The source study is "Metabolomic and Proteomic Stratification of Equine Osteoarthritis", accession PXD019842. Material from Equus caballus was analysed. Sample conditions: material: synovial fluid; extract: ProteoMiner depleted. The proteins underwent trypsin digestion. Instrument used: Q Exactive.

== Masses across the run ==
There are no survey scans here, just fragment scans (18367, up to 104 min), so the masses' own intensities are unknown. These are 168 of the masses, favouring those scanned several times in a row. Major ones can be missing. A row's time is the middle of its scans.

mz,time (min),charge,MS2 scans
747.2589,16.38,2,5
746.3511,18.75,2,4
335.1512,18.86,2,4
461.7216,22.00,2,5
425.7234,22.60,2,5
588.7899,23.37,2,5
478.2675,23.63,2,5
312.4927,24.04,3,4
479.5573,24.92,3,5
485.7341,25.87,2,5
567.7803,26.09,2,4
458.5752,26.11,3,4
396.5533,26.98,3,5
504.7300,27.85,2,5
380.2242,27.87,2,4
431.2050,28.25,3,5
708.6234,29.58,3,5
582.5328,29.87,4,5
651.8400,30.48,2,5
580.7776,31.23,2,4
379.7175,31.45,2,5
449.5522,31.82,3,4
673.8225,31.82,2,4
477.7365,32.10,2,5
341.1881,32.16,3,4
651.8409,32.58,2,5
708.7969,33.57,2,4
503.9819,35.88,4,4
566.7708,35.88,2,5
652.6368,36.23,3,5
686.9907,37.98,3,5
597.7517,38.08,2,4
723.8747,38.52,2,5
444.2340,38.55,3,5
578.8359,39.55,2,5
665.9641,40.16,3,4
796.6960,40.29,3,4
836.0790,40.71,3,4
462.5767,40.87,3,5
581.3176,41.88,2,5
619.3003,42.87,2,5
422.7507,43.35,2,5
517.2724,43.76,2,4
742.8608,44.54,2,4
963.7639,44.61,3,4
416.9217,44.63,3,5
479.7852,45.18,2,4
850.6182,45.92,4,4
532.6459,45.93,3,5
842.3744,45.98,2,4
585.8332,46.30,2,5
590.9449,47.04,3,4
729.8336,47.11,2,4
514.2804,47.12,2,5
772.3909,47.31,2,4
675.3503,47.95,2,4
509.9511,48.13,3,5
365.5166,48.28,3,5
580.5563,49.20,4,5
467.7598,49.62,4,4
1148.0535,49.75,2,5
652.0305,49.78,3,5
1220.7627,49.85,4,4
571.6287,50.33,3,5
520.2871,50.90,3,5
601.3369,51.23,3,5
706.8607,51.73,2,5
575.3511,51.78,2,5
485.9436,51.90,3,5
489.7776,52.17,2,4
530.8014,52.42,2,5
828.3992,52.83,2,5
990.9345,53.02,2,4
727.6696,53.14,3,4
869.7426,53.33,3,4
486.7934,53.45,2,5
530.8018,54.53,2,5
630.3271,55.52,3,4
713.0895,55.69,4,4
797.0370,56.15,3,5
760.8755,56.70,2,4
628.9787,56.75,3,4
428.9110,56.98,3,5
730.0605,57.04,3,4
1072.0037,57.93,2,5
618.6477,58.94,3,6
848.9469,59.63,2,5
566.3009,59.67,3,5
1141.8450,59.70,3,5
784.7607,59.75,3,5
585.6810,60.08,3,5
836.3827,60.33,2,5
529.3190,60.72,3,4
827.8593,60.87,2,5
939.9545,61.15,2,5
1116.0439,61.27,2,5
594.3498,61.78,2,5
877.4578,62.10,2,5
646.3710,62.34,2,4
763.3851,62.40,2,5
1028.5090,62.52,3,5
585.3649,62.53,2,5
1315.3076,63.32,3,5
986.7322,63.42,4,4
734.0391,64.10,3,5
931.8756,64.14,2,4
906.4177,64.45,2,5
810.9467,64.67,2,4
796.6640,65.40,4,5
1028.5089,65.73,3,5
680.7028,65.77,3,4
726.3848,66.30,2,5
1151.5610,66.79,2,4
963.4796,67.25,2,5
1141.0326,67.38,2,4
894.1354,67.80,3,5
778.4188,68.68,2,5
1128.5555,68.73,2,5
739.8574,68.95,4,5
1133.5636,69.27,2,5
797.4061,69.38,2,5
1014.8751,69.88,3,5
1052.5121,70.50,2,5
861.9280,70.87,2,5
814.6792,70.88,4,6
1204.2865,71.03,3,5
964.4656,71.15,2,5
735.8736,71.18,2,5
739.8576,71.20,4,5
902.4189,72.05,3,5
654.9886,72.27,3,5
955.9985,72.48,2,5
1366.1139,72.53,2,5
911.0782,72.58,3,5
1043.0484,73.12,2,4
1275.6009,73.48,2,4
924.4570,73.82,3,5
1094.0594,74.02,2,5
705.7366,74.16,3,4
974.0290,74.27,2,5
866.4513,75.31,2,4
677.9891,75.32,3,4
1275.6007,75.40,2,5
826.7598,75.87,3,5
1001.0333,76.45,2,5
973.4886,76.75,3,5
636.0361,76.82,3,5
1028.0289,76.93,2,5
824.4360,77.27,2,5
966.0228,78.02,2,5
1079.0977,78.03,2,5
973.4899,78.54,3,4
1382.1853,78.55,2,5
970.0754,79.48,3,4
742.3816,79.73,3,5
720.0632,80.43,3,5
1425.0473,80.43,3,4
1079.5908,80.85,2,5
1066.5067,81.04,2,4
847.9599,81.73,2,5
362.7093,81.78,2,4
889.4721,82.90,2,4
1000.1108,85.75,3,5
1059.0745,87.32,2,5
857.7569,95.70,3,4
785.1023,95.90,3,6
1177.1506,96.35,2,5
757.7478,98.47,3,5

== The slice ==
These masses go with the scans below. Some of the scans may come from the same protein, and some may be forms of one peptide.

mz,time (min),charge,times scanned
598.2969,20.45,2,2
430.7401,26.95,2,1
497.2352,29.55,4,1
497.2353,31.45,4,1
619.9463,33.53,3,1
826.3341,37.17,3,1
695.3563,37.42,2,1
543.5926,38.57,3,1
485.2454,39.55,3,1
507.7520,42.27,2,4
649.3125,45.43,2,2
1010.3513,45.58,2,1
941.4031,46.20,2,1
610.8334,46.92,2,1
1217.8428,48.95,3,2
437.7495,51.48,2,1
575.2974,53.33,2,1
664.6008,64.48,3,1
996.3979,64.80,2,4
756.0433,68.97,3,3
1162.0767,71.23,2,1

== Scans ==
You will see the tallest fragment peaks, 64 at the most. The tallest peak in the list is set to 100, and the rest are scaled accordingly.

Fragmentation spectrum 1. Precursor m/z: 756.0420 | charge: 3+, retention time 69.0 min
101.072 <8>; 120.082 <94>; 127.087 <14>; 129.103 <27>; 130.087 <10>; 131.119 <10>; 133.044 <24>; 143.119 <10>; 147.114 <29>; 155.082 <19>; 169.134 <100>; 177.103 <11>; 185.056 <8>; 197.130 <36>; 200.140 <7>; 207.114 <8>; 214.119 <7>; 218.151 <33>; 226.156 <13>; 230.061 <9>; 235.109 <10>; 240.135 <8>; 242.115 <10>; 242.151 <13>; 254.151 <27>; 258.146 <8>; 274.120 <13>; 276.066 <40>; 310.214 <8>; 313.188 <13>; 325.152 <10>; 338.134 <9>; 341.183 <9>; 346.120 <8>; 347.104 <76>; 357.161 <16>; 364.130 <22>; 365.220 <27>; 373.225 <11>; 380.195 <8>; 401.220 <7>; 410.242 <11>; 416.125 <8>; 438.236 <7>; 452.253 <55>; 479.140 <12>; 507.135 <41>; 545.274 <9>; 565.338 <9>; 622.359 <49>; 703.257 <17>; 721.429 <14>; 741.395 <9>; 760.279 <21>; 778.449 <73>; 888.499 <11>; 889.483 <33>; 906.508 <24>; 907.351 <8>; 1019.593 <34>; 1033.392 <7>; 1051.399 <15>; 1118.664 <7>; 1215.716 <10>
Candidate: C(cam)DAC(cam)PVGFSGPVLQGVGISFAK (99%)
Peaks accounted for:
Q immonium: 101.072
F immonium: 120.082
int GP-CO: 127.087
y1-H2O: 129.103
y1-NH3: 130.087
a1: 133.044
y1: 147.114
int GP: 155.082
int PV-CO: 169.134
int PV: 197.130
y2-H2O: 200.140
int FS-CO: 207.114
int GVG: 214.119
y2: 218.151
int FS: 235.109
int GIS-H2O: 240.135
int SGP: 242.115
int LQ: 242.151
int PVG: 254.151
int GIS: 258.146
b2: 276.066
int PVL: 310.214
int SGPV: 341.183
b3: 347.104
int C(cam)PV: 357.161
y3: 365.220
int PVGF: 401.220
y4: 452.253
a4: 479.140
b4: 507.135
int PVGFSG: 545.274
y5: 565.338
y6: 622.359
b6: 703.257
y7: 721.429
b7: 760.279
y8: 778.449
y9-H2O: 888.499
y9-NH3: 889.483
y9: 906.508
b8: 907.351
y10: 1019.593
b10-H2O: 1033.392
b10: 1051.399
y11: 1118.664
y12: 1215.716

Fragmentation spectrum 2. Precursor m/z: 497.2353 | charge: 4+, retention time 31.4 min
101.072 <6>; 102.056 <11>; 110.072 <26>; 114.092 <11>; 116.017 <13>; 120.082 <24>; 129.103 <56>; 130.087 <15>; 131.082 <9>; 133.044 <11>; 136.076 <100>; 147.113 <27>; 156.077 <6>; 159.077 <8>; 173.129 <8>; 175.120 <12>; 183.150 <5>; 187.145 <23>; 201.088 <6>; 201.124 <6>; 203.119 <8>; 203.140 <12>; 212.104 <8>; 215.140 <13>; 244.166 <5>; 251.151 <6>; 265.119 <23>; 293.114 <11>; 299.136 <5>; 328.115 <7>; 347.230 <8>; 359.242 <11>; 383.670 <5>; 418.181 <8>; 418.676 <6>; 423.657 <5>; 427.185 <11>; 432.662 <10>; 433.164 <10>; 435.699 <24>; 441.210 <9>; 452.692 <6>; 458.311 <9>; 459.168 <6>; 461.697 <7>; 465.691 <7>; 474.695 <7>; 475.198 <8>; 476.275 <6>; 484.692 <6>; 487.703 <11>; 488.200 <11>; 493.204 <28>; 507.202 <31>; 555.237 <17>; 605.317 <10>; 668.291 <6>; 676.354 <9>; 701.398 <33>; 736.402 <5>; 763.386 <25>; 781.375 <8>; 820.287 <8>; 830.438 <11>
Candidate: KC(cam)EHPNSC(cam)PLSAEESIK (99%)
Peaks accounted for:
E immonium: 102.056
H immonium: 110.072
y1-H2O: 129.103
y1-NH3: 130.087
C(cam) immonium: 133.044
y1: 147.113
int PNS: 299.136
y3: 347.230
b6 2+: 383.670
b3: 418.181
b7-NH3 2+: 418.676
b7 2+: 427.185
int PNSC(cam): 459.168
y4: 476.275
b8 2+: 507.202
b4: 555.237
y5: 605.317
y6: 676.354
y7: 763.386

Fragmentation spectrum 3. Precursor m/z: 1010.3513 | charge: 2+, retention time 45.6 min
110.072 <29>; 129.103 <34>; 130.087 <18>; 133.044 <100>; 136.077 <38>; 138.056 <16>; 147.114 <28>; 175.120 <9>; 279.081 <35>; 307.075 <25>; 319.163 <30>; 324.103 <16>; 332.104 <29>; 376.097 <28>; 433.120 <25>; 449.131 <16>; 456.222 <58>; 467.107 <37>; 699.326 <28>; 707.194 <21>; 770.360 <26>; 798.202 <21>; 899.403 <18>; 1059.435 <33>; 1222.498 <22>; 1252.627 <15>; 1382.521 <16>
Candidate: C(pyrocam)YC(cam)GNC(cam)YC(cam)EAGWHGDK (75%); or another sequence or form (25%)
Peaks accounted for:
H immonium: 110.072
y1-H2O: 129.103
y1-NH3: 130.087
C(cam) immonium: 133.044
Y immonium: 136.077
y1: 147.114
a2: 279.081
b2: 307.075
y3: 319.163
int YC(cam): 324.103
int C(cam)GN: 332.104
y4: 456.222
b3: 467.107
y6: 699.326
y7: 770.360
b6: 798.202
y8: 899.403
y9: 1059.435
y10: 1222.498
y11: 1382.521

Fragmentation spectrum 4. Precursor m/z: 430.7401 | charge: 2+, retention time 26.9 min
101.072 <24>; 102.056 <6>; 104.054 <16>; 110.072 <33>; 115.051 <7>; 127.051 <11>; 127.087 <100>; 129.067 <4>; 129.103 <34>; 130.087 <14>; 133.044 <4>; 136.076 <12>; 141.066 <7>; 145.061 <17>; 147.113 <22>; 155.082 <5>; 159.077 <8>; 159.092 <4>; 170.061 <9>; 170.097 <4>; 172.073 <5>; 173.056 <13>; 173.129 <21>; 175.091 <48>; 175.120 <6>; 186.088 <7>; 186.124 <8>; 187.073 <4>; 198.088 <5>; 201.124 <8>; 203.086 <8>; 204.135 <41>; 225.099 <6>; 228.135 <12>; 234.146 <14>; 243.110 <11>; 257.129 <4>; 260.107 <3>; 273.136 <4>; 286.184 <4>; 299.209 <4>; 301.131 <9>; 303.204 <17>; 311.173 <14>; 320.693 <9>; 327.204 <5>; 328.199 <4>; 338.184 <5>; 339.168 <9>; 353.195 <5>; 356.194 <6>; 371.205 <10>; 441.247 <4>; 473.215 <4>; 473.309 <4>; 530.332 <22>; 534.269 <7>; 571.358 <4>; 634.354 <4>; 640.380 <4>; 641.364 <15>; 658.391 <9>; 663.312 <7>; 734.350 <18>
Candidate: AMQGGLVGK (99%)
Peaks accounted for:
Q immonium: 101.072
M immonium: 104.054
y1-H2O: 129.103
y1-NH3: 130.087
y1: 147.113
a2: 175.091
y2-H2O: 186.124
b2: 203.086
y2: 204.135
int GGL: 228.135
int QGG: 243.110
y3: 303.204
int GGLV: 327.204
int QGGL: 356.194
y5: 473.309
y6: 530.332
y7-NH3: 641.364
y7: 658.391
Looks chimeric with: DGGGASLAEYHSK, charge 3, m/z 431.20; its peaks: b2 173.056, y2 234.146, y3 371.205, y4 534.269, y5 663.312, y6 734.350

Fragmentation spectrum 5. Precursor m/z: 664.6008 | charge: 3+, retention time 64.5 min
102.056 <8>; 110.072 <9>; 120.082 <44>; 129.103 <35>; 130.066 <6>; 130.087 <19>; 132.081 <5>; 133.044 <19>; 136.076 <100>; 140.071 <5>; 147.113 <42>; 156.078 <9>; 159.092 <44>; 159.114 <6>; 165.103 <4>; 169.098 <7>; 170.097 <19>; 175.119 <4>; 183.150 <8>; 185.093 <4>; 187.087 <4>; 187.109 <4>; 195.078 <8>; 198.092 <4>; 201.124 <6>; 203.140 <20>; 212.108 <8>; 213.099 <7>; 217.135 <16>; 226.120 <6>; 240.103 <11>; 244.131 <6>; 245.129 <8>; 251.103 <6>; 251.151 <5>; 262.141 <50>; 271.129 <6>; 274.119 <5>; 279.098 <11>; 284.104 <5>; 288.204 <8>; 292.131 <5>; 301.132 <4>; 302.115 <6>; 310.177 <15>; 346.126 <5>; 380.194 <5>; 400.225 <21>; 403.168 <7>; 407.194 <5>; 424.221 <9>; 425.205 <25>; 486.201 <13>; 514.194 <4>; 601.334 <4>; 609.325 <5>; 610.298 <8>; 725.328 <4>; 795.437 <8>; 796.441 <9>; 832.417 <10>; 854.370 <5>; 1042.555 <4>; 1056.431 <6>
Candidate: ETDWPFC(cam)SDEDWNYK (99%)
Peaks accounted for:
a1: 102.056
F immonium: 120.082
y1-H2O: 129.103
y1-NH3: 130.087
C(cam) immonium: 133.044
Y immonium: 136.076
y1: 147.113
W immonium: 159.092
int PF-CO: 217.135
int PF: 245.129
int DW-CO: 274.119
int WN: 301.132
int DW: 302.115
y2: 310.177
b3: 346.126
y3-NH3: 407.194
y3: 424.221
b4-H2O: 514.194
y4: 610.298
y5: 725.328
y6: 854.370
y8: 1056.431

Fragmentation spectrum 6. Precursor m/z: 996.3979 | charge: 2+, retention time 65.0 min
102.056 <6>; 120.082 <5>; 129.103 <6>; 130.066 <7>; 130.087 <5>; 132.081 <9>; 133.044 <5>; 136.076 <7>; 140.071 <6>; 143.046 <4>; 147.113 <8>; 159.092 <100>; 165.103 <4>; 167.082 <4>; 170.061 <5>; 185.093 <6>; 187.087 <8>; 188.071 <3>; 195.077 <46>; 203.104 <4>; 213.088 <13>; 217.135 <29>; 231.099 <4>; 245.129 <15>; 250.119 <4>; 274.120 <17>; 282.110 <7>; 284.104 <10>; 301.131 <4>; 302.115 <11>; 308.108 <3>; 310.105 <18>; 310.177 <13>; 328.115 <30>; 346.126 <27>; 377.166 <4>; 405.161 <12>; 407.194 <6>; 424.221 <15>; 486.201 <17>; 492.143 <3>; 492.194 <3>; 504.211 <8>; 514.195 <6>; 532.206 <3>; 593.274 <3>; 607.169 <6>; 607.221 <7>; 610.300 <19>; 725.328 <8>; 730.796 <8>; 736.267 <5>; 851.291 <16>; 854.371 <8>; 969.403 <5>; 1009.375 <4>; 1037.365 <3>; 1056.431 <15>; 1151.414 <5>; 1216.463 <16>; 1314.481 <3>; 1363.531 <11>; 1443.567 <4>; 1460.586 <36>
Same neutral mass as scan 5, in a different charge state and at about the same time. Recurring here: that scan's b3, y1, y2, y3, y4, y5, y6 and y8.
Candidate: ETDWPFC(cam)SDEDWNYK (99%)
Peaks accounted for:
a1: 102.056
F immonium: 120.082
y1-H2O: 129.103
y1-NH3: 130.087
C(cam) immonium: 133.044
Y immonium: 136.076
y1: 147.113
W immonium: 159.092
a2: 203.104
b2-H2O: 213.088
int PF-CO: 217.135
b2: 231.099
int PF: 245.129
int DW-CO: 274.120
int WN: 301.131
int DW: 302.115
int FC(cam): 308.108
y2: 310.177
b3-H2O: 328.115
b3: 346.126
int PFC(cam): 405.161
y3-NH3: 407.194
y3: 424.221
int C(cam)SDE: 492.143
int PFC(cam)S: 492.194
a4: 504.211
b4-H2O: 514.195
b4: 532.206
y4-NH3: 593.274
int PFC(cam)SD: 607.221
y4: 610.300
y5: 725.328
y11 2+: 730.796
int PFC(cam)SDE: 736.267
y6: 854.371
y7: 969.403
y8: 1056.431
y9: 1216.463
y10: 1363.531
y11-NH3: 1443.567
y11: 1460.586

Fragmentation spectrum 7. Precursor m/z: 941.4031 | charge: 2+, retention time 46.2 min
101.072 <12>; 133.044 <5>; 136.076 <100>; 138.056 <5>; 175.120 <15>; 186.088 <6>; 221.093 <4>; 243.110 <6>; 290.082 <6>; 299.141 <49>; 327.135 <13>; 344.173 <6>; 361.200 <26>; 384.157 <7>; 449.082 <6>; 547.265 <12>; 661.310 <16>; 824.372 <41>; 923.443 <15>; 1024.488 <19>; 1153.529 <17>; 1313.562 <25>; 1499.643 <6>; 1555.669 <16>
Candidate: YYGGQC(cam)ETVYNGEWR (99%)
Peaks accounted for:
Q immonium: 101.072
C(cam) immonium: 133.044
Y immonium: 136.076
y1: 175.120
int GQ: 186.088
int YG: 221.093
int GGQ: 243.110
int C(cam)E: 290.082
a2: 299.141
b2: 327.135
y2-NH3: 344.173
y2: 361.200
b3: 384.157
y4: 547.265
y5: 661.310
y6: 824.372
y7: 923.443
y8: 1024.488
y9: 1153.529
y10: 1313.562
y13: 1555.669

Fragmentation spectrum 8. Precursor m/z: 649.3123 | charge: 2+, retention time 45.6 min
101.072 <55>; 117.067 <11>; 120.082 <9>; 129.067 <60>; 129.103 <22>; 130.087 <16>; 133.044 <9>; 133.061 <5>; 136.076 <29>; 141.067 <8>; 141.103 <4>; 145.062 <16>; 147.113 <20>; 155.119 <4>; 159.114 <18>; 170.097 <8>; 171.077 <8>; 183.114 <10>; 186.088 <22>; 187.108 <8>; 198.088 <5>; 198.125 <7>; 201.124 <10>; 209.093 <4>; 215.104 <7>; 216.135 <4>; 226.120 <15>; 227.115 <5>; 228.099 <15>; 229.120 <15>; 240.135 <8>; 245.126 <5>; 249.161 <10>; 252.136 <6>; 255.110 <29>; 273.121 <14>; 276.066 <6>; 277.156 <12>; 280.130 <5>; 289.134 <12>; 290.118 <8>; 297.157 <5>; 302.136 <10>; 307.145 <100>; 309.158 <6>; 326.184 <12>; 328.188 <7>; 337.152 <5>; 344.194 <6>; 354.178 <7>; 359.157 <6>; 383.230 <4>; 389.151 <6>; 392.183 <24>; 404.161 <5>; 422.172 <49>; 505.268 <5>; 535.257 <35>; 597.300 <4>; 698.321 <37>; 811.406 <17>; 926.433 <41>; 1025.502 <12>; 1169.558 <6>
Candidate: GAGSVDLYLDC(cam)K (99%)
Peaks accounted for:
a2: 101.072
int GS-CO: 117.067
b2: 129.067
y1-H2O: 129.103
y1-NH3: 130.087
C(cam) immonium: 133.044
Y immonium: 136.076
int GS: 145.062
y1: 147.113
int SV-CO: 159.114
b3: 186.088
int SV: 187.108
int DL-CO: 201.124
int VD: 215.104
int DL: 229.120
a4: 245.126
int LY-CO: 249.161
b4-H2O: 255.110
b4: 273.121
int DC(cam): 276.066
int LY: 277.156
y2-H2O: 289.134
y2-NH3: 290.118
int SVD: 302.136
y2: 307.145
int VDL: 328.188
b5-H2O: 354.178
int GSVD: 359.157
int LDC(cam): 389.151
int DLY: 392.183
y3-H2O: 404.161
y3: 422.172
int DLYL: 505.268
y4: 535.257
y5: 698.321
y6: 811.406
y7: 926.433
y8: 1025.502
y10: 1169.558

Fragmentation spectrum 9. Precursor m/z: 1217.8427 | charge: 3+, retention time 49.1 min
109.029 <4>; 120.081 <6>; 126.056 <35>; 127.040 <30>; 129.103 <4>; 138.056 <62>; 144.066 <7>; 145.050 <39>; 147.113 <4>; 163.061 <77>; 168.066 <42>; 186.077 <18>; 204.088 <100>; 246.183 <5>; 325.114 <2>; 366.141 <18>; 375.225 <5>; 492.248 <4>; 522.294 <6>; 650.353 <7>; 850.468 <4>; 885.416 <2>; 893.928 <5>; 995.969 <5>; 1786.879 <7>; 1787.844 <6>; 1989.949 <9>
Candidate: FSDGLESNSSIQFEVK, glycosylated (about 1865 Da of glycan, composition uncertain) (90%)
Peaks accounted for:
F immonium: 120.081
y1-H2O: 129.103
oxonium HexNAc fragment: 138.056
oxonium HexNAc fragment: 144.066
y1: 147.113
oxonium HexNAc-2H2O: 168.066
oxonium HexNAc-H2O: 186.077
oxonium HexNAc: 204.088
y2: 246.183
oxonium HexHexNAc: 366.141
y3: 375.225
y4: 522.294
y5: 650.353
y7: 850.468
Y0 2+: 893.928
Y1: 1989.949

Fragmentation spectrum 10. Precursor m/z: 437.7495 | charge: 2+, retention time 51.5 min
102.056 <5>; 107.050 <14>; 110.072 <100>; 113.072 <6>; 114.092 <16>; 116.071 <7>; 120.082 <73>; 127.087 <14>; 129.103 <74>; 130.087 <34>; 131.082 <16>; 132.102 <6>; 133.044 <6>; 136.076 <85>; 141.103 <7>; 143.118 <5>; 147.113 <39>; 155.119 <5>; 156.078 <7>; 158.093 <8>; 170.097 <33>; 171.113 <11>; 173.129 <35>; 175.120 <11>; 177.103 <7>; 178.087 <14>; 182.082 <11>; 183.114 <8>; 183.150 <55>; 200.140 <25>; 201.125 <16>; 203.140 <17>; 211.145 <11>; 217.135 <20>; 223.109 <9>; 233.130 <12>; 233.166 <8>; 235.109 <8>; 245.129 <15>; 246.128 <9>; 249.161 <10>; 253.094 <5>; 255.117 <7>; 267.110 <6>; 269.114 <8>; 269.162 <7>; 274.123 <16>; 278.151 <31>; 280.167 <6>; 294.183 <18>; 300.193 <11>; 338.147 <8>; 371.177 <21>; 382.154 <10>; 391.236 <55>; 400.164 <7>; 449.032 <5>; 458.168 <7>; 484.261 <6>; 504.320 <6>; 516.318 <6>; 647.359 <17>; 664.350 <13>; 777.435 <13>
Candidate: PIC(cam)LPFK (99%)
Peaks accounted for:
F immonium: 120.082
y1-H2O: 129.103
y1-NH3: 130.087
C(cam) immonium: 133.044
y1: 147.113
a2: 183.150
b2: 211.145
y2: 294.183
b3: 371.177
y3: 391.236
b4: 484.261
y4: 504.320
y5: 664.350
y6: 777.435

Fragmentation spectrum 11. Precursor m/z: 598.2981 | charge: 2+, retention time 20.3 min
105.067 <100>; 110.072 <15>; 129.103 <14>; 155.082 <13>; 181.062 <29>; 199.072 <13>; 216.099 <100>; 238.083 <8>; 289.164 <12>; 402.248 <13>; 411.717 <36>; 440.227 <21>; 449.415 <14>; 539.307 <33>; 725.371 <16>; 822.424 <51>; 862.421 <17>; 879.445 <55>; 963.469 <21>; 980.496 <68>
Candidate: SQTGPGEHLRN (99%)
Peaks accounted for:
H immonium: 110.072
int GP: 155.082
b2-NH3: 199.072
b2: 216.099
y2: 289.164
y3: 402.248
y7 2+: 411.717
y8 2+: 440.227
y4: 539.307
y6: 725.371
y7: 822.424
y8-NH3: 862.421
y8: 879.445
y9-NH3: 963.469
y9: 980.496

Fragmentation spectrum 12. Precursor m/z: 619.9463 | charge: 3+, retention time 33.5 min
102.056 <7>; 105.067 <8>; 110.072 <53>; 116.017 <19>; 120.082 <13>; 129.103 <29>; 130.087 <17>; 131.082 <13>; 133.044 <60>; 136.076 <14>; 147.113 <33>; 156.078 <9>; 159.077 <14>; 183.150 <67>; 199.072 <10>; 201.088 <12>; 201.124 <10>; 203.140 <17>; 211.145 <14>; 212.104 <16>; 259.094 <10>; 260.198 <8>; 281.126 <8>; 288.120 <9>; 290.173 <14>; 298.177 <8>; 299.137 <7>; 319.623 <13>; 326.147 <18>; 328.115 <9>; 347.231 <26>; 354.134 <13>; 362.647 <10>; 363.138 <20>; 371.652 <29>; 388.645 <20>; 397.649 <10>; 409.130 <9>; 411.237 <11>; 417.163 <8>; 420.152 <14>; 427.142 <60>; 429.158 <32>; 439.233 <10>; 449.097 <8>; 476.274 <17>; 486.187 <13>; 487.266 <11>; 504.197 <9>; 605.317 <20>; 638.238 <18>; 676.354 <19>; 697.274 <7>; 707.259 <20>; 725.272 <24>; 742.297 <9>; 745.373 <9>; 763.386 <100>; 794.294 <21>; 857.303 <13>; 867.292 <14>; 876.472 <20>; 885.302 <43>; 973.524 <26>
Compared with scan 2, this peptide measures about 128.10 Da lighter. The peaks in common include scan 2's y1, y3, y4, y5, y6 and y7. Shifted by that mass, divided by the ion's charge: that scan's b4 to 427.142 (b3 here), b6 2+ to 319.623 (b5 2+ here), b7 2+ to 363.138 (b6 2+ here).
Candidate: C(cam)EHPNSC(cam)PLSAEESIK (99%)
Peaks accounted for:
E immonium: 102.056
H immonium: 110.072
y1-H2O: 129.103
y1-NH3: 130.087
int SA-CO: 131.082
a1: 133.044
y1: 147.113
int SA: 159.077
int PL-CO: 183.150
int AE: 201.088
int LS: 201.124
int PL: 211.145
int PN: 212.104
int EE: 259.094
y2: 260.198
int PNS-H2O: 281.126
int SAE: 288.120
int PLS: 298.177
int PNS: 299.137
b5 2+: 319.623
y3: 347.231
b6-H2O 2+: 354.134
b6 2+: 363.138
b3-H2O: 409.130
int SAEE: 417.163
b3: 427.142
y4: 476.274
y9 2+: 487.266
y5: 605.317
b5: 638.238
y6: 676.354
a6: 697.274
b6-H2O: 707.259
b6: 725.272
y7-H2O: 745.373
y7: 763.386
a7: 857.303
b7-H2O: 867.292
y8: 876.472
b7: 885.302
y9: 973.524

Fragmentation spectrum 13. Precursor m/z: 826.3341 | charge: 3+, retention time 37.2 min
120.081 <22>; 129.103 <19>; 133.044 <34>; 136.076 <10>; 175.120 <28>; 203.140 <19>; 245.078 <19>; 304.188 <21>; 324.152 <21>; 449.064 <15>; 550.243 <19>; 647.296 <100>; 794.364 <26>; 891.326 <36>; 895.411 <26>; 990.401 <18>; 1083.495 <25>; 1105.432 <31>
Candidate: DDGRTC(cam)ADVDEC(cam)STTFPC(cam)SQR (90%)
Peaks accounted for:
F immonium: 120.081
C(cam) immonium: 133.044
y1: 175.120
int DE: 245.078
y5 2+: 324.152
y4: 550.243
y5: 647.296
y6: 794.364
b8: 891.326
y7: 895.411
b9: 990.401
y9: 1083.495
b10: 1105.432

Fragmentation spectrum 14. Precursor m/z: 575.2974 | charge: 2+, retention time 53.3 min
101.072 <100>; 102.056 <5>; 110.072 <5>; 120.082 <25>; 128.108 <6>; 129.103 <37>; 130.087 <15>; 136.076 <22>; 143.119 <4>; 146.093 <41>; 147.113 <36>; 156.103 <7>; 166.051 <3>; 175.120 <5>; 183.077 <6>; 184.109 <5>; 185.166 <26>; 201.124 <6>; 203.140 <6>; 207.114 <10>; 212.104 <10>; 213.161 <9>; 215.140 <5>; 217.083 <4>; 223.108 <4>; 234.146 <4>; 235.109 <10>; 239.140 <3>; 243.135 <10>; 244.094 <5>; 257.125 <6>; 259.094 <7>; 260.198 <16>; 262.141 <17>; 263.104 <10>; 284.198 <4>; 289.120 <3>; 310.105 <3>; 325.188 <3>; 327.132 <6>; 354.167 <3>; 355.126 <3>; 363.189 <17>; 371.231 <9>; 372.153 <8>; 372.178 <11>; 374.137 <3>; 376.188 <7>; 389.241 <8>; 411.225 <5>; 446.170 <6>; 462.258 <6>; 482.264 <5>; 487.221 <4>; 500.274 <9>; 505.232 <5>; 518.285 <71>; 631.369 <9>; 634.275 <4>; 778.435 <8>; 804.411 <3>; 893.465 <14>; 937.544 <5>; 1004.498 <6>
Candidate: (cam)-AQDFLEELK (75%); or another sequence or form (25%)
Peaks accounted for:
a1: 101.072
E immonium: 102.056
F immonium: 120.082
y1-H2O: 129.103
y1-NH3: 130.087
y1: 147.113
int LE-CO: 215.140
int DF-CO: 235.109
int LE: 243.135
int QD: 244.094
b2: 257.125
int EE: 259.094
y2: 260.198
int DF: 263.104
int LEE-H2O: 354.167
b3-NH3: 355.126
y3-H2O: 371.231
b3: 372.153
int LEE: 372.178
int DFL: 376.188
y3: 389.241
y4-H2O: 500.274
int DFLE: 505.232
y4: 518.285
y5: 631.369
y6: 778.435
y7: 893.465
y8-NH3: 1004.498

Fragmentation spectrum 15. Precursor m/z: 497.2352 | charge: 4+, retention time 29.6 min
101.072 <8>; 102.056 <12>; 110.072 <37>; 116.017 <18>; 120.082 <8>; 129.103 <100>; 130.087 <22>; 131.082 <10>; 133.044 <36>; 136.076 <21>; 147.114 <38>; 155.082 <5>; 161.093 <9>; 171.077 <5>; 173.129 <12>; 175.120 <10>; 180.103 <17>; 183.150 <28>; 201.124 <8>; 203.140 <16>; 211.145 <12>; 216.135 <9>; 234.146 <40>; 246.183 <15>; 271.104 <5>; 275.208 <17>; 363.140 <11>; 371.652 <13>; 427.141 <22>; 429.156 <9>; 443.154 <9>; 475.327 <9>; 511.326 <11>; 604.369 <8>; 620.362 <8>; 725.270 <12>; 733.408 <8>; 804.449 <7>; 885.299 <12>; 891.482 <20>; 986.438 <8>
Compared with scan 12, this peptide measures about 128.09 Da heavier. Recurring here: scan 12's b3, b6, b6 2+, b7 and y1. Moved by the same mass: that scan's y3 to 475.327 (y4 here), y4 to 604.369 (y5 here), y5 to 733.408 (y6 here), y6 to 804.449 (y7 here), y7 to 891.482 (y8 here).
Candidate: C(cam)EHPNSC(cam)PLSAEESIKK (99%)
Peaks accounted for:
E immonium: 102.056
H immonium: 110.072
y1-H2O: 129.103
y1-NH3: 130.087
a1: 133.044
y1: 147.114
y2: 275.208
b6 2+: 363.140
b3: 427.141
b7 2+: 443.154
y4: 475.327
y5: 604.369
b6: 725.270
y6: 733.408
y7: 804.449
b7: 885.299
y8: 891.482

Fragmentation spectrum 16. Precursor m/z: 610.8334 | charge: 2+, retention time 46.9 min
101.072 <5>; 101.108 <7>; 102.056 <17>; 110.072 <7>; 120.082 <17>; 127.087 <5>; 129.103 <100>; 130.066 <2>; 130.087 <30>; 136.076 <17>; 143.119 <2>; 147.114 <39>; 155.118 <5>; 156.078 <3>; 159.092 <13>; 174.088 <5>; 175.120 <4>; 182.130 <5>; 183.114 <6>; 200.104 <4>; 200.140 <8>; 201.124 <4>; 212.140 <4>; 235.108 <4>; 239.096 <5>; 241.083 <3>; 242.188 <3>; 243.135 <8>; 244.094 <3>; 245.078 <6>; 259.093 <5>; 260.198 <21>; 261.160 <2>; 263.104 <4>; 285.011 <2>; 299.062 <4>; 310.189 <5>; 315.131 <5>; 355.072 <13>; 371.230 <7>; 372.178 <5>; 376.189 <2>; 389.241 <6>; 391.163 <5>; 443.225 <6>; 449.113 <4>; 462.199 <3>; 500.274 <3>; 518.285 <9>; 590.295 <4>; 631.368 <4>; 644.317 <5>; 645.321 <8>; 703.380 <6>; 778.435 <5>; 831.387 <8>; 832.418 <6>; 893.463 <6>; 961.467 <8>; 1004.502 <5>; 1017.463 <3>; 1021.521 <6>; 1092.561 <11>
Candidate: KAQDFLEELK (99%)
Peaks accounted for:
Q immonium: 101.072
a1: 101.108
E immonium: 102.056
F immonium: 120.082
y1-H2O: 129.103
y1-NH3: 130.087
y1: 147.114
b2-H2O: 182.130
b2-NH3: 183.114
int AQ: 200.104
b2: 200.140
int DF-CO: 235.108
int EE-H2O: 241.083
y2-H2O: 242.188
int LE: 243.135
int QD: 244.094
int EE: 259.093
y2: 260.198
int FL: 261.160
int DF: 263.104
b3-H2O: 310.189
int AQD: 315.131
y3-H2O: 371.230
int LEE: 372.178
int DFL: 376.189
y3: 389.241
int QDF: 391.163
b4: 443.225
int AQDF: 462.199
y4-H2O: 500.274
y4: 518.285
b5: 590.295
y5: 631.368
b6: 703.380
y6: 778.435
b7: 832.418
y7: 893.463
b8: 961.467
y8-NH3: 1004.502
y8: 1021.521
y9: 1092.561

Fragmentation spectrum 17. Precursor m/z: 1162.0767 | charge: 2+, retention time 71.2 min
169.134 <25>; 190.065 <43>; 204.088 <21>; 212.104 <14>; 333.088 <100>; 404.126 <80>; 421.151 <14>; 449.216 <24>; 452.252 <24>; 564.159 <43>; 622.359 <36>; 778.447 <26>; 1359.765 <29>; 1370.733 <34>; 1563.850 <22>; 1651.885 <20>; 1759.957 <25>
Candidate: (cam)-C(cam)DAC(cam)PVGFSGPVLQGVGISFAK (40%); or another sequence or form (60%)
Peaks accounted for:
a1: 190.065
b2: 333.088
b3: 404.126
y4: 452.252
b4: 564.159
y6: 622.359
y8: 778.447
y14: 1359.765
y16: 1563.850
y18: 1759.957

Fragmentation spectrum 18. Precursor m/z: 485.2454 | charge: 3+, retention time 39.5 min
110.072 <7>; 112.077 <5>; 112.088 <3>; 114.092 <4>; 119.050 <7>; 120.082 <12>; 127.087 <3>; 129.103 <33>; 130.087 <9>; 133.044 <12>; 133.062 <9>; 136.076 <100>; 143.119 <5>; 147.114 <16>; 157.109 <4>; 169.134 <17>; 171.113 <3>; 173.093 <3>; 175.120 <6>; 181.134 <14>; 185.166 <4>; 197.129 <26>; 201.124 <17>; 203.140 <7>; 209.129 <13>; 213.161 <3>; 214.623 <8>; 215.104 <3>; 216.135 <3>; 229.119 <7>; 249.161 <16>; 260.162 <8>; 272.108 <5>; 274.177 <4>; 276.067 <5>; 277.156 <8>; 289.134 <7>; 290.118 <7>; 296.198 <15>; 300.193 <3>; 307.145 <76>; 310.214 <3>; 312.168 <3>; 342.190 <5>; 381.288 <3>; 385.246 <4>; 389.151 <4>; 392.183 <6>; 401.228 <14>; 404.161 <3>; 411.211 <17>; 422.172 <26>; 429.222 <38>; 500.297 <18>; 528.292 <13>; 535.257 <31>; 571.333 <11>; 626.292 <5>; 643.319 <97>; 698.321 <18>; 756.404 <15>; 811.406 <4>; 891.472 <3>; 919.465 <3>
Against scan 8, the neutral mass is about 156.10 Da heavier. Shared peaks include that scan's y1, y2, y3, y4, y5 and y6. Moved by the same mass: that scan's b3 to 342.190 (b4 here), b4 to 429.222 (b5 here).
Candidate: RGAGSVDLYLDC(cam)K (99%)
Peaks accounted for:
R-NH3 immonium: 112.088
y1-H2O: 129.103
y1-NH3: 130.087
C(cam) immonium: 133.044
Y immonium: 136.076
y1: 147.114
int DL-CO: 201.124
int VD: 215.104
int DL: 229.119
int LY-CO: 249.161
int DC(cam): 276.067
int LY: 277.156
y2-H2O: 289.134
y2-NH3: 290.118
y2: 307.145
b4: 342.190
int LDC(cam): 389.151
int DLY: 392.183
a5: 401.228
y3-H2O: 404.161
b5-H2O: 411.211
y3: 422.172
b5: 429.222
a6: 500.297
b6: 528.292
y4: 535.257
b7-NH3: 626.292
b7: 643.319
y5: 698.321
b8: 756.404
y6: 811.406
a9: 891.472
b9: 919.465

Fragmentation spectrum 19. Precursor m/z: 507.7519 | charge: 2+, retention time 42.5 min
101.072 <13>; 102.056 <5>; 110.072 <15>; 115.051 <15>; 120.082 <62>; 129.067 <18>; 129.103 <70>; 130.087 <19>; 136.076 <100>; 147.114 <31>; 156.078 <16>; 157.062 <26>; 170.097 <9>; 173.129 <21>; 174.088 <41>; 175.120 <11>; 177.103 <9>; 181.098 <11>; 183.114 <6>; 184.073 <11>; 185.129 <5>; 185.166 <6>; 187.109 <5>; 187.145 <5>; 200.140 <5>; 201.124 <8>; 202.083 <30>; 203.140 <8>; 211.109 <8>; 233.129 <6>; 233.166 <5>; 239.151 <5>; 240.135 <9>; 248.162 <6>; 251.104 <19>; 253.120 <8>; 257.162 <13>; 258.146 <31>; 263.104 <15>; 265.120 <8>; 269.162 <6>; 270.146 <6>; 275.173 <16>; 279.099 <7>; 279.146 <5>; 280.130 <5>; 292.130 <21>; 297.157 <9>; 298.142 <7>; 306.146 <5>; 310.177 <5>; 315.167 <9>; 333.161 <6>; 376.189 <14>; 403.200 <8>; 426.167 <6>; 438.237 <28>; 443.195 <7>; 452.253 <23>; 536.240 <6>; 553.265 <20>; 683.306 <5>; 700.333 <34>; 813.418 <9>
Candidate: NSLFDYQK (99%)
Peaks accounted for:
Q immonium: 101.072
F immonium: 120.082
y1-H2O: 129.103
y1-NH3: 130.087
Y immonium: 136.076
y1: 147.114
int SL-CO: 173.129
a2: 174.088
int SL-H2O: 183.114
b2-H2O: 184.073
int SL: 201.124
b2: 202.083
int DY-CO: 251.104
y2-H2O: 257.162
y2-NH3: 258.146
int FD: 263.104
y2: 275.173
int DY: 279.099
int YQ: 292.130
b3-H2O: 297.157
b3-NH3: 298.142
b3: 315.167
int LFD: 376.189
int FDY: 426.167
y3: 438.237
y4-NH3: 536.240
y4: 553.265
y5-NH3: 683.306
y5: 700.333
y6: 813.418

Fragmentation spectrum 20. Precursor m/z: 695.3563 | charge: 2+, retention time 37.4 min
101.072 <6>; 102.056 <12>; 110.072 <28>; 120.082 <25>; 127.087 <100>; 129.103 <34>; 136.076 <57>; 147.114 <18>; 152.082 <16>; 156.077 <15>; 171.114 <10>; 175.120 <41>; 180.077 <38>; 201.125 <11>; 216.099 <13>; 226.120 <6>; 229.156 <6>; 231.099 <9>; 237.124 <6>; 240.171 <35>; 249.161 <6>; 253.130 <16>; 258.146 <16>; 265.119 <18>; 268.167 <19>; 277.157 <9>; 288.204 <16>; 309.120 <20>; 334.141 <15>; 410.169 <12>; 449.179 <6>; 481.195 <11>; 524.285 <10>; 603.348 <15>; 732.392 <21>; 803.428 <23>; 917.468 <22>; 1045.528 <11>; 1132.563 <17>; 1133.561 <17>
Candidate: SGLSQNAESVELR (99%)
Peaks accounted for:
Q immonium: 101.072
E immonium: 102.056
y1: 175.120
b3: 258.146
y2: 288.204
y5: 603.348
y6: 732.392
y7: 803.428
y8: 917.468
y9: 1045.528
y10: 1132.563
y10 M+1: 1133.561

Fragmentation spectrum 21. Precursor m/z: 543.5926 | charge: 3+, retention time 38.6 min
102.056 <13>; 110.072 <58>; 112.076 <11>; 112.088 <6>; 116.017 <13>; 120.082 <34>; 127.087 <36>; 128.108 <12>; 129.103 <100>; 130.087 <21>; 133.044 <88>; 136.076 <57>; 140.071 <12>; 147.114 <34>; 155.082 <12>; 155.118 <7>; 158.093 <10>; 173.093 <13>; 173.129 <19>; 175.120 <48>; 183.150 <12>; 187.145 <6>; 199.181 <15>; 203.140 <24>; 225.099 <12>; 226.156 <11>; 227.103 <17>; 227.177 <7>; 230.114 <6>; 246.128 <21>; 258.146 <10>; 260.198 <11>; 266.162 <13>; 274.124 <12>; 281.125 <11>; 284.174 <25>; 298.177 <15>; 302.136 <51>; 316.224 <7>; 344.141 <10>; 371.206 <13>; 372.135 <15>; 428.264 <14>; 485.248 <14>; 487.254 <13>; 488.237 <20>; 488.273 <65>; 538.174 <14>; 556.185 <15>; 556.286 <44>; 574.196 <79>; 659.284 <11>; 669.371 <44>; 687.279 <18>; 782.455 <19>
Candidate: PGGC(cam)SDIC(cam)LLANSHK (99%)
Peaks accounted for:
H immonium: 110.072
a2: 127.087
y1-H2O: 129.103
y1-NH3: 130.087
C(cam) immonium: 133.044
y1: 147.114
b2: 155.082
y2-H2O: 266.162
y2: 284.174
a4: 344.141
y3: 371.206
b4: 372.135
y4: 485.248
b6-H2O: 556.185
y5: 556.286
b6: 574.196
a7: 659.284
y6: 669.371
b7: 687.279
y7: 782.455

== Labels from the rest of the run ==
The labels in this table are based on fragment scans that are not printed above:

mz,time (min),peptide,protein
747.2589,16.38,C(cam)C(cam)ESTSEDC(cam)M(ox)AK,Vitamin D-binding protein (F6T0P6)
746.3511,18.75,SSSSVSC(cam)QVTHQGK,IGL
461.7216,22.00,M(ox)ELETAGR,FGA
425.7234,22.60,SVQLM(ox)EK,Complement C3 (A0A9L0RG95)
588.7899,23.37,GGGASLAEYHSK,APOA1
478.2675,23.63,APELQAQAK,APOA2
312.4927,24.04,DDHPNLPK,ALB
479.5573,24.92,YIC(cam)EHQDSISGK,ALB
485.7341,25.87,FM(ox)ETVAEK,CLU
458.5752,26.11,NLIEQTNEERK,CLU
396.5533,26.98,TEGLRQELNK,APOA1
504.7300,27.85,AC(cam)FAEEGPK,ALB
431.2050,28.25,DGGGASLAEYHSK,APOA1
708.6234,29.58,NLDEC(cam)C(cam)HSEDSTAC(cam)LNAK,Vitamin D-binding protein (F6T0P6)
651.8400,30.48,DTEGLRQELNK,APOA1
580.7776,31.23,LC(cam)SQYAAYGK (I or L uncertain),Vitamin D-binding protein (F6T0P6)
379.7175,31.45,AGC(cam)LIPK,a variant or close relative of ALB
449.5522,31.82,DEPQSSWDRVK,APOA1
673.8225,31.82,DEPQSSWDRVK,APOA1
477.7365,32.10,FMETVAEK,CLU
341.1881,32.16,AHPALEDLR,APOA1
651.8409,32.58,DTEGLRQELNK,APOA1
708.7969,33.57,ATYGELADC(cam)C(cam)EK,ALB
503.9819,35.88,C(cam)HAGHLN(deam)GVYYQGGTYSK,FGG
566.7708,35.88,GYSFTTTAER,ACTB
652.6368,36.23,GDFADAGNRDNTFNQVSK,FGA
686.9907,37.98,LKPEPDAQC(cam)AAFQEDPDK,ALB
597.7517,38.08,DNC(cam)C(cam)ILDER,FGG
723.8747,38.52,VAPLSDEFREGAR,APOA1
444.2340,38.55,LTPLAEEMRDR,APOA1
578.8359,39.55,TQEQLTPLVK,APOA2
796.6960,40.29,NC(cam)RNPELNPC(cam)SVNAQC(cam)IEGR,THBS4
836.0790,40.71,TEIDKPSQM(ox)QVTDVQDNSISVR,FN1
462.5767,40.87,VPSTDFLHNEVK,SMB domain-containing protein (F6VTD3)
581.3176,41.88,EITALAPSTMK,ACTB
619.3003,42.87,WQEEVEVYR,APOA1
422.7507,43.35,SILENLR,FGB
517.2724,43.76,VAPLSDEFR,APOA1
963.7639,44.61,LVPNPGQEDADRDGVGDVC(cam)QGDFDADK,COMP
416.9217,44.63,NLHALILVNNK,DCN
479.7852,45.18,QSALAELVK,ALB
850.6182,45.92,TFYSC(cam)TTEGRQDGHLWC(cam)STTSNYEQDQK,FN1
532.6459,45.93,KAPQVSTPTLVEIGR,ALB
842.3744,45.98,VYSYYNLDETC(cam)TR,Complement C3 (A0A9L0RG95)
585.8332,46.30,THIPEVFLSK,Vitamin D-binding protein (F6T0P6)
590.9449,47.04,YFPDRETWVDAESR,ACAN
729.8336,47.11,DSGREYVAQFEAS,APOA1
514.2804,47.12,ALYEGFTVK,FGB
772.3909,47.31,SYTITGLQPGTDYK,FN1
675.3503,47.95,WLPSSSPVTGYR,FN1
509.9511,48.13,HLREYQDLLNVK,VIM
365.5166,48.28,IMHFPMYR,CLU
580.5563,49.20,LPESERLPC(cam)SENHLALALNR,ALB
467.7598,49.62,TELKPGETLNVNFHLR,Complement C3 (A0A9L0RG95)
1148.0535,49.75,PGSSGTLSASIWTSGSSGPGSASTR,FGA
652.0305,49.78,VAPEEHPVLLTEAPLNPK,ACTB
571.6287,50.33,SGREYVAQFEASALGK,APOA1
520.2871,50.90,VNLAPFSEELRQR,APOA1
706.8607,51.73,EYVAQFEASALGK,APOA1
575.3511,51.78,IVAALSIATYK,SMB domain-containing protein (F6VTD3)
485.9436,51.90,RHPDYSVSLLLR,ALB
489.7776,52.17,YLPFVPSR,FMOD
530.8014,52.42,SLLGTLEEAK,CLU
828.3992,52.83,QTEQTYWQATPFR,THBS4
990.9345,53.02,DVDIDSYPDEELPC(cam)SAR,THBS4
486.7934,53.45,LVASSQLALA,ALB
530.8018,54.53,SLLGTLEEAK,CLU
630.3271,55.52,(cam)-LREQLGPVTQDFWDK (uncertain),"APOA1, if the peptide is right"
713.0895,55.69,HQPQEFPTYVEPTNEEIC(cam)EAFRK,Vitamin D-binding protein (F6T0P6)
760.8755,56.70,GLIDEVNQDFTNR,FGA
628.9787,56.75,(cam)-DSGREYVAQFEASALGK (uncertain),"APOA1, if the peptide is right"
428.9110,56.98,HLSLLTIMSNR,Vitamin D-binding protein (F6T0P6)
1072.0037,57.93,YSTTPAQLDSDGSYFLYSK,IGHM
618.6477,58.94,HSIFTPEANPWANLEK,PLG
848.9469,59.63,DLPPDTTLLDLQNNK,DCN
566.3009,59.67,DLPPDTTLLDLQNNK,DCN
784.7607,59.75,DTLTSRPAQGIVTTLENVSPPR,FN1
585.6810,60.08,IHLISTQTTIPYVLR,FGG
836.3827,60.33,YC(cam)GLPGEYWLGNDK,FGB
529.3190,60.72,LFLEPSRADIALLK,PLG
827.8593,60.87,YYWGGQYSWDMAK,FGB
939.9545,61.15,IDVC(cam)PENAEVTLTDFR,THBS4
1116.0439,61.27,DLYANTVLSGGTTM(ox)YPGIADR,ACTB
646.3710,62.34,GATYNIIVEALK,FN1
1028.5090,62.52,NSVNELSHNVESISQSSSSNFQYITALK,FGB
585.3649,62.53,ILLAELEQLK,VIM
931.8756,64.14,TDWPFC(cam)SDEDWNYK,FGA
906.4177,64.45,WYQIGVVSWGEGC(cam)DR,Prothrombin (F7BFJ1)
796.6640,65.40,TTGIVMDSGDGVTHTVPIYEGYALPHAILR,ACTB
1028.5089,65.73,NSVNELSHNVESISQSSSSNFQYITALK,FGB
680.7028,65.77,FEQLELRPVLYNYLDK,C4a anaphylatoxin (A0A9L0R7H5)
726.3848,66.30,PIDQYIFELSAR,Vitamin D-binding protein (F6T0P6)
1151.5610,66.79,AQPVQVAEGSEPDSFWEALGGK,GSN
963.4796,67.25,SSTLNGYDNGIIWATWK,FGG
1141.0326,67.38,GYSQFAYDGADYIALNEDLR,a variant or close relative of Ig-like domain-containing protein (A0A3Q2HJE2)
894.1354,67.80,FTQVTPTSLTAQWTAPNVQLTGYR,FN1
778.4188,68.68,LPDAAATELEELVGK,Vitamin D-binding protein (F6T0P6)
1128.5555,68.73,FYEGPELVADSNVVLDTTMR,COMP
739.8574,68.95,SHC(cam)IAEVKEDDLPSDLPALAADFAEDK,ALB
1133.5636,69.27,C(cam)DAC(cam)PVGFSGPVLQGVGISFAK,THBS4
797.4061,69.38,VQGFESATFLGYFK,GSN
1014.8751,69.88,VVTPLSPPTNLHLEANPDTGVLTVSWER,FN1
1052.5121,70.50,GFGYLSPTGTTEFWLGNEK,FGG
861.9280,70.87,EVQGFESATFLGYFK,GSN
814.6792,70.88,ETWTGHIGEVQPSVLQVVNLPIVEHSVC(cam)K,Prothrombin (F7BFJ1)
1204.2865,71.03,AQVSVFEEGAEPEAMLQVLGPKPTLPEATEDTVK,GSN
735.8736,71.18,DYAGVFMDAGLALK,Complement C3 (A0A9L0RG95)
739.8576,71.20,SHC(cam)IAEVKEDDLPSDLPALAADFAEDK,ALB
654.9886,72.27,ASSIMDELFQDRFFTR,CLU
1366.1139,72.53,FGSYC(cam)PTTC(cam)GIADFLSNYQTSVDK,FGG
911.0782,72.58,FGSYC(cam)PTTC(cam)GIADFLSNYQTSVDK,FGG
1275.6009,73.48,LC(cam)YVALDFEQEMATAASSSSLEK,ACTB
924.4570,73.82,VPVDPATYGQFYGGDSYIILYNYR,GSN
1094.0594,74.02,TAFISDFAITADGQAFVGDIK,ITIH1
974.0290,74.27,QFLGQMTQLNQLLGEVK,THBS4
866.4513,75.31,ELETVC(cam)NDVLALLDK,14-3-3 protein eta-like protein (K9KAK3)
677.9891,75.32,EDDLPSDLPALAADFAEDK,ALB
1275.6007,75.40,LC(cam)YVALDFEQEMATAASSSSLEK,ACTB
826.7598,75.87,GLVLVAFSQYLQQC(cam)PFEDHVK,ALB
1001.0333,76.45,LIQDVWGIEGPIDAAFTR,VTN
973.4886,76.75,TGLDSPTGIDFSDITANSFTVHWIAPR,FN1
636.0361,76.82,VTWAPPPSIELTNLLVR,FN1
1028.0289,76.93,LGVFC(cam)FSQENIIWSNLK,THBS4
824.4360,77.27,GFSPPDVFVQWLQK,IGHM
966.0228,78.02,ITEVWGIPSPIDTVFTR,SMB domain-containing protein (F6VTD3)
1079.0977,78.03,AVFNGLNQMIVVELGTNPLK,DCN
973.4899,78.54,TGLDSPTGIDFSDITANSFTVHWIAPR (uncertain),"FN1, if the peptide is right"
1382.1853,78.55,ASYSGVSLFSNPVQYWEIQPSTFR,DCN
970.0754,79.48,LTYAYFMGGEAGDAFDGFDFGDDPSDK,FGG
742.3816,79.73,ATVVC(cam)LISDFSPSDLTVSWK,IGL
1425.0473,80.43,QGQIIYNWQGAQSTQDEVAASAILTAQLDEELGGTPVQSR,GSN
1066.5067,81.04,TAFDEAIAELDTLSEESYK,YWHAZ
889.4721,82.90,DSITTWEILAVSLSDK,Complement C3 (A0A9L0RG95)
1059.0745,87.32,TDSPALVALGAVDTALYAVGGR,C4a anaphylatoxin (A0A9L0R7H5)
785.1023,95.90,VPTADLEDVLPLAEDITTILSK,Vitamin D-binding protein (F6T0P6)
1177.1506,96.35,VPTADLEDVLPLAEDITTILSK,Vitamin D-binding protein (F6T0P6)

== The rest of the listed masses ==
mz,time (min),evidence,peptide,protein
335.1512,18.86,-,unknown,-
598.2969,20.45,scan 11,SQTGPGEHLRN,THBS4
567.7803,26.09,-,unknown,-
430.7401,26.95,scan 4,AMQGGLVGK,C4a anaphylatoxin (A0A9L0R7H5)
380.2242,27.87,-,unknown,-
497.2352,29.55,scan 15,C(cam)EHPNSC(cam)PLSAEESIKK,ITGBL1
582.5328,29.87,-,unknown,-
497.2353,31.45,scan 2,KC(cam)EHPNSC(cam)PLSAEESIK,ITGBL1
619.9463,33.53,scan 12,C(cam)EHPNSC(cam)PLSAEESIK,ITGBL1
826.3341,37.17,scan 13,DDGRTC(cam)ADVDEC(cam)STTFPC(cam)SQR,LRP1
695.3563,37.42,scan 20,SGLSQNAESVELR,THBS4
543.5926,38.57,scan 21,PGGC(cam)SDIC(cam)LLANSHK,LRP1
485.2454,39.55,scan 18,RGAGSVDLYLDC(cam)K,THBS4
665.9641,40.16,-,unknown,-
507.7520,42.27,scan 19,NSLFDYQK,FGA
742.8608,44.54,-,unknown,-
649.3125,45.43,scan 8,GAGSVDLYLDC(cam)K,THBS4
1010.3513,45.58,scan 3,C(pyrocam)YC(cam)GNC(cam)YC(cam)EAGWHGDK (uncertain),"ITGBL1, if the peptide is right"
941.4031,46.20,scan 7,YYGGQC(cam)ETVYNGEWR,C8A
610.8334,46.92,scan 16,KAQDFLEELK,THBS4
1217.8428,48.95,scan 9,"FSDGLESNSSIQFEVK with an N-glycan of about 1865 Da, composition not settled",C4a anaphylatoxin (A0A9L0R7H5)
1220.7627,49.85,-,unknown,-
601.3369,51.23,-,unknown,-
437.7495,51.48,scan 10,PIC(cam)LPFK,KLKB1
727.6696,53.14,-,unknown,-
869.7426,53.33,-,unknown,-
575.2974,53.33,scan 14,(cam)-AQDFLEELK (uncertain),"THBS4, if the peptide is right"
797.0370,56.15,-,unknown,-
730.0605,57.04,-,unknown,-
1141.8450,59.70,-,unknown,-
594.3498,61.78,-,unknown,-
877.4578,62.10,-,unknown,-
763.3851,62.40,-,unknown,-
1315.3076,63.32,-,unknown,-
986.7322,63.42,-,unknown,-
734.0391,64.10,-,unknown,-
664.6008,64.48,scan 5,ETDWPFC(cam)SDEDWNYK,FGA
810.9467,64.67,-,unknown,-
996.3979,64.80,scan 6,ETDWPFC(cam)SDEDWNYK,FGA
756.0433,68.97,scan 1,C(cam)DAC(cam)PVGFSGPVLQGVGISFAK,THBS4
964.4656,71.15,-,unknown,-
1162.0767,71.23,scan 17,(cam)-C(cam)DAC(cam)PVGFSGPVLQGVGISFAK (only a guess),"THBS4, if the peptide is right"
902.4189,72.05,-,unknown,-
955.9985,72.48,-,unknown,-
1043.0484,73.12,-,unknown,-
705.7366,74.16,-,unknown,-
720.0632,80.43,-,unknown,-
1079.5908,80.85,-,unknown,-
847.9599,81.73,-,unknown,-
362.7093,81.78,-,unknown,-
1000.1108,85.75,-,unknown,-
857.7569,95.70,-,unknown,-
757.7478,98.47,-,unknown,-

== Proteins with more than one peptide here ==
- Scans 1, 8, 11, 16, 18 and 20: 6 peptides of Thrombospondin-4 (THBS4, F7E0P3). These scans cover residues 136-148, 161-173, 178-187, 350-371 and 841-851 of its 961 residues. Scans 14 and 17 may belong here too.
- Scans 2, 12 and 15: 3 peptides of Integrin beta-like protein 1 (ITGBL1, A0A9L0SZM1). These scans cover residues 309-326 of its 494 residues. Scan 3 may belong here too.
- Scans 4 and 9: 2 peptides of C4a anaphylatoxin (LOC100059239, A0A9L0R7H5). These scans cover residues 219-234 and 1127-1135 of its 1744 residues.
- Scans 5, 6 and 19: 2 peptides of Fibrinogen alpha chain (FGA, A0A3Q2HTG2). These scans cover residues 46-60 and 87-94 of its 733 residues.
- Scans 13 and 21: 2 peptides of Prolow-density lipoprotein receptor-related protein 1 (LRP1, F6PMY4). These scans cover residues 486-500 and 2992-3012 of its 4561 residues.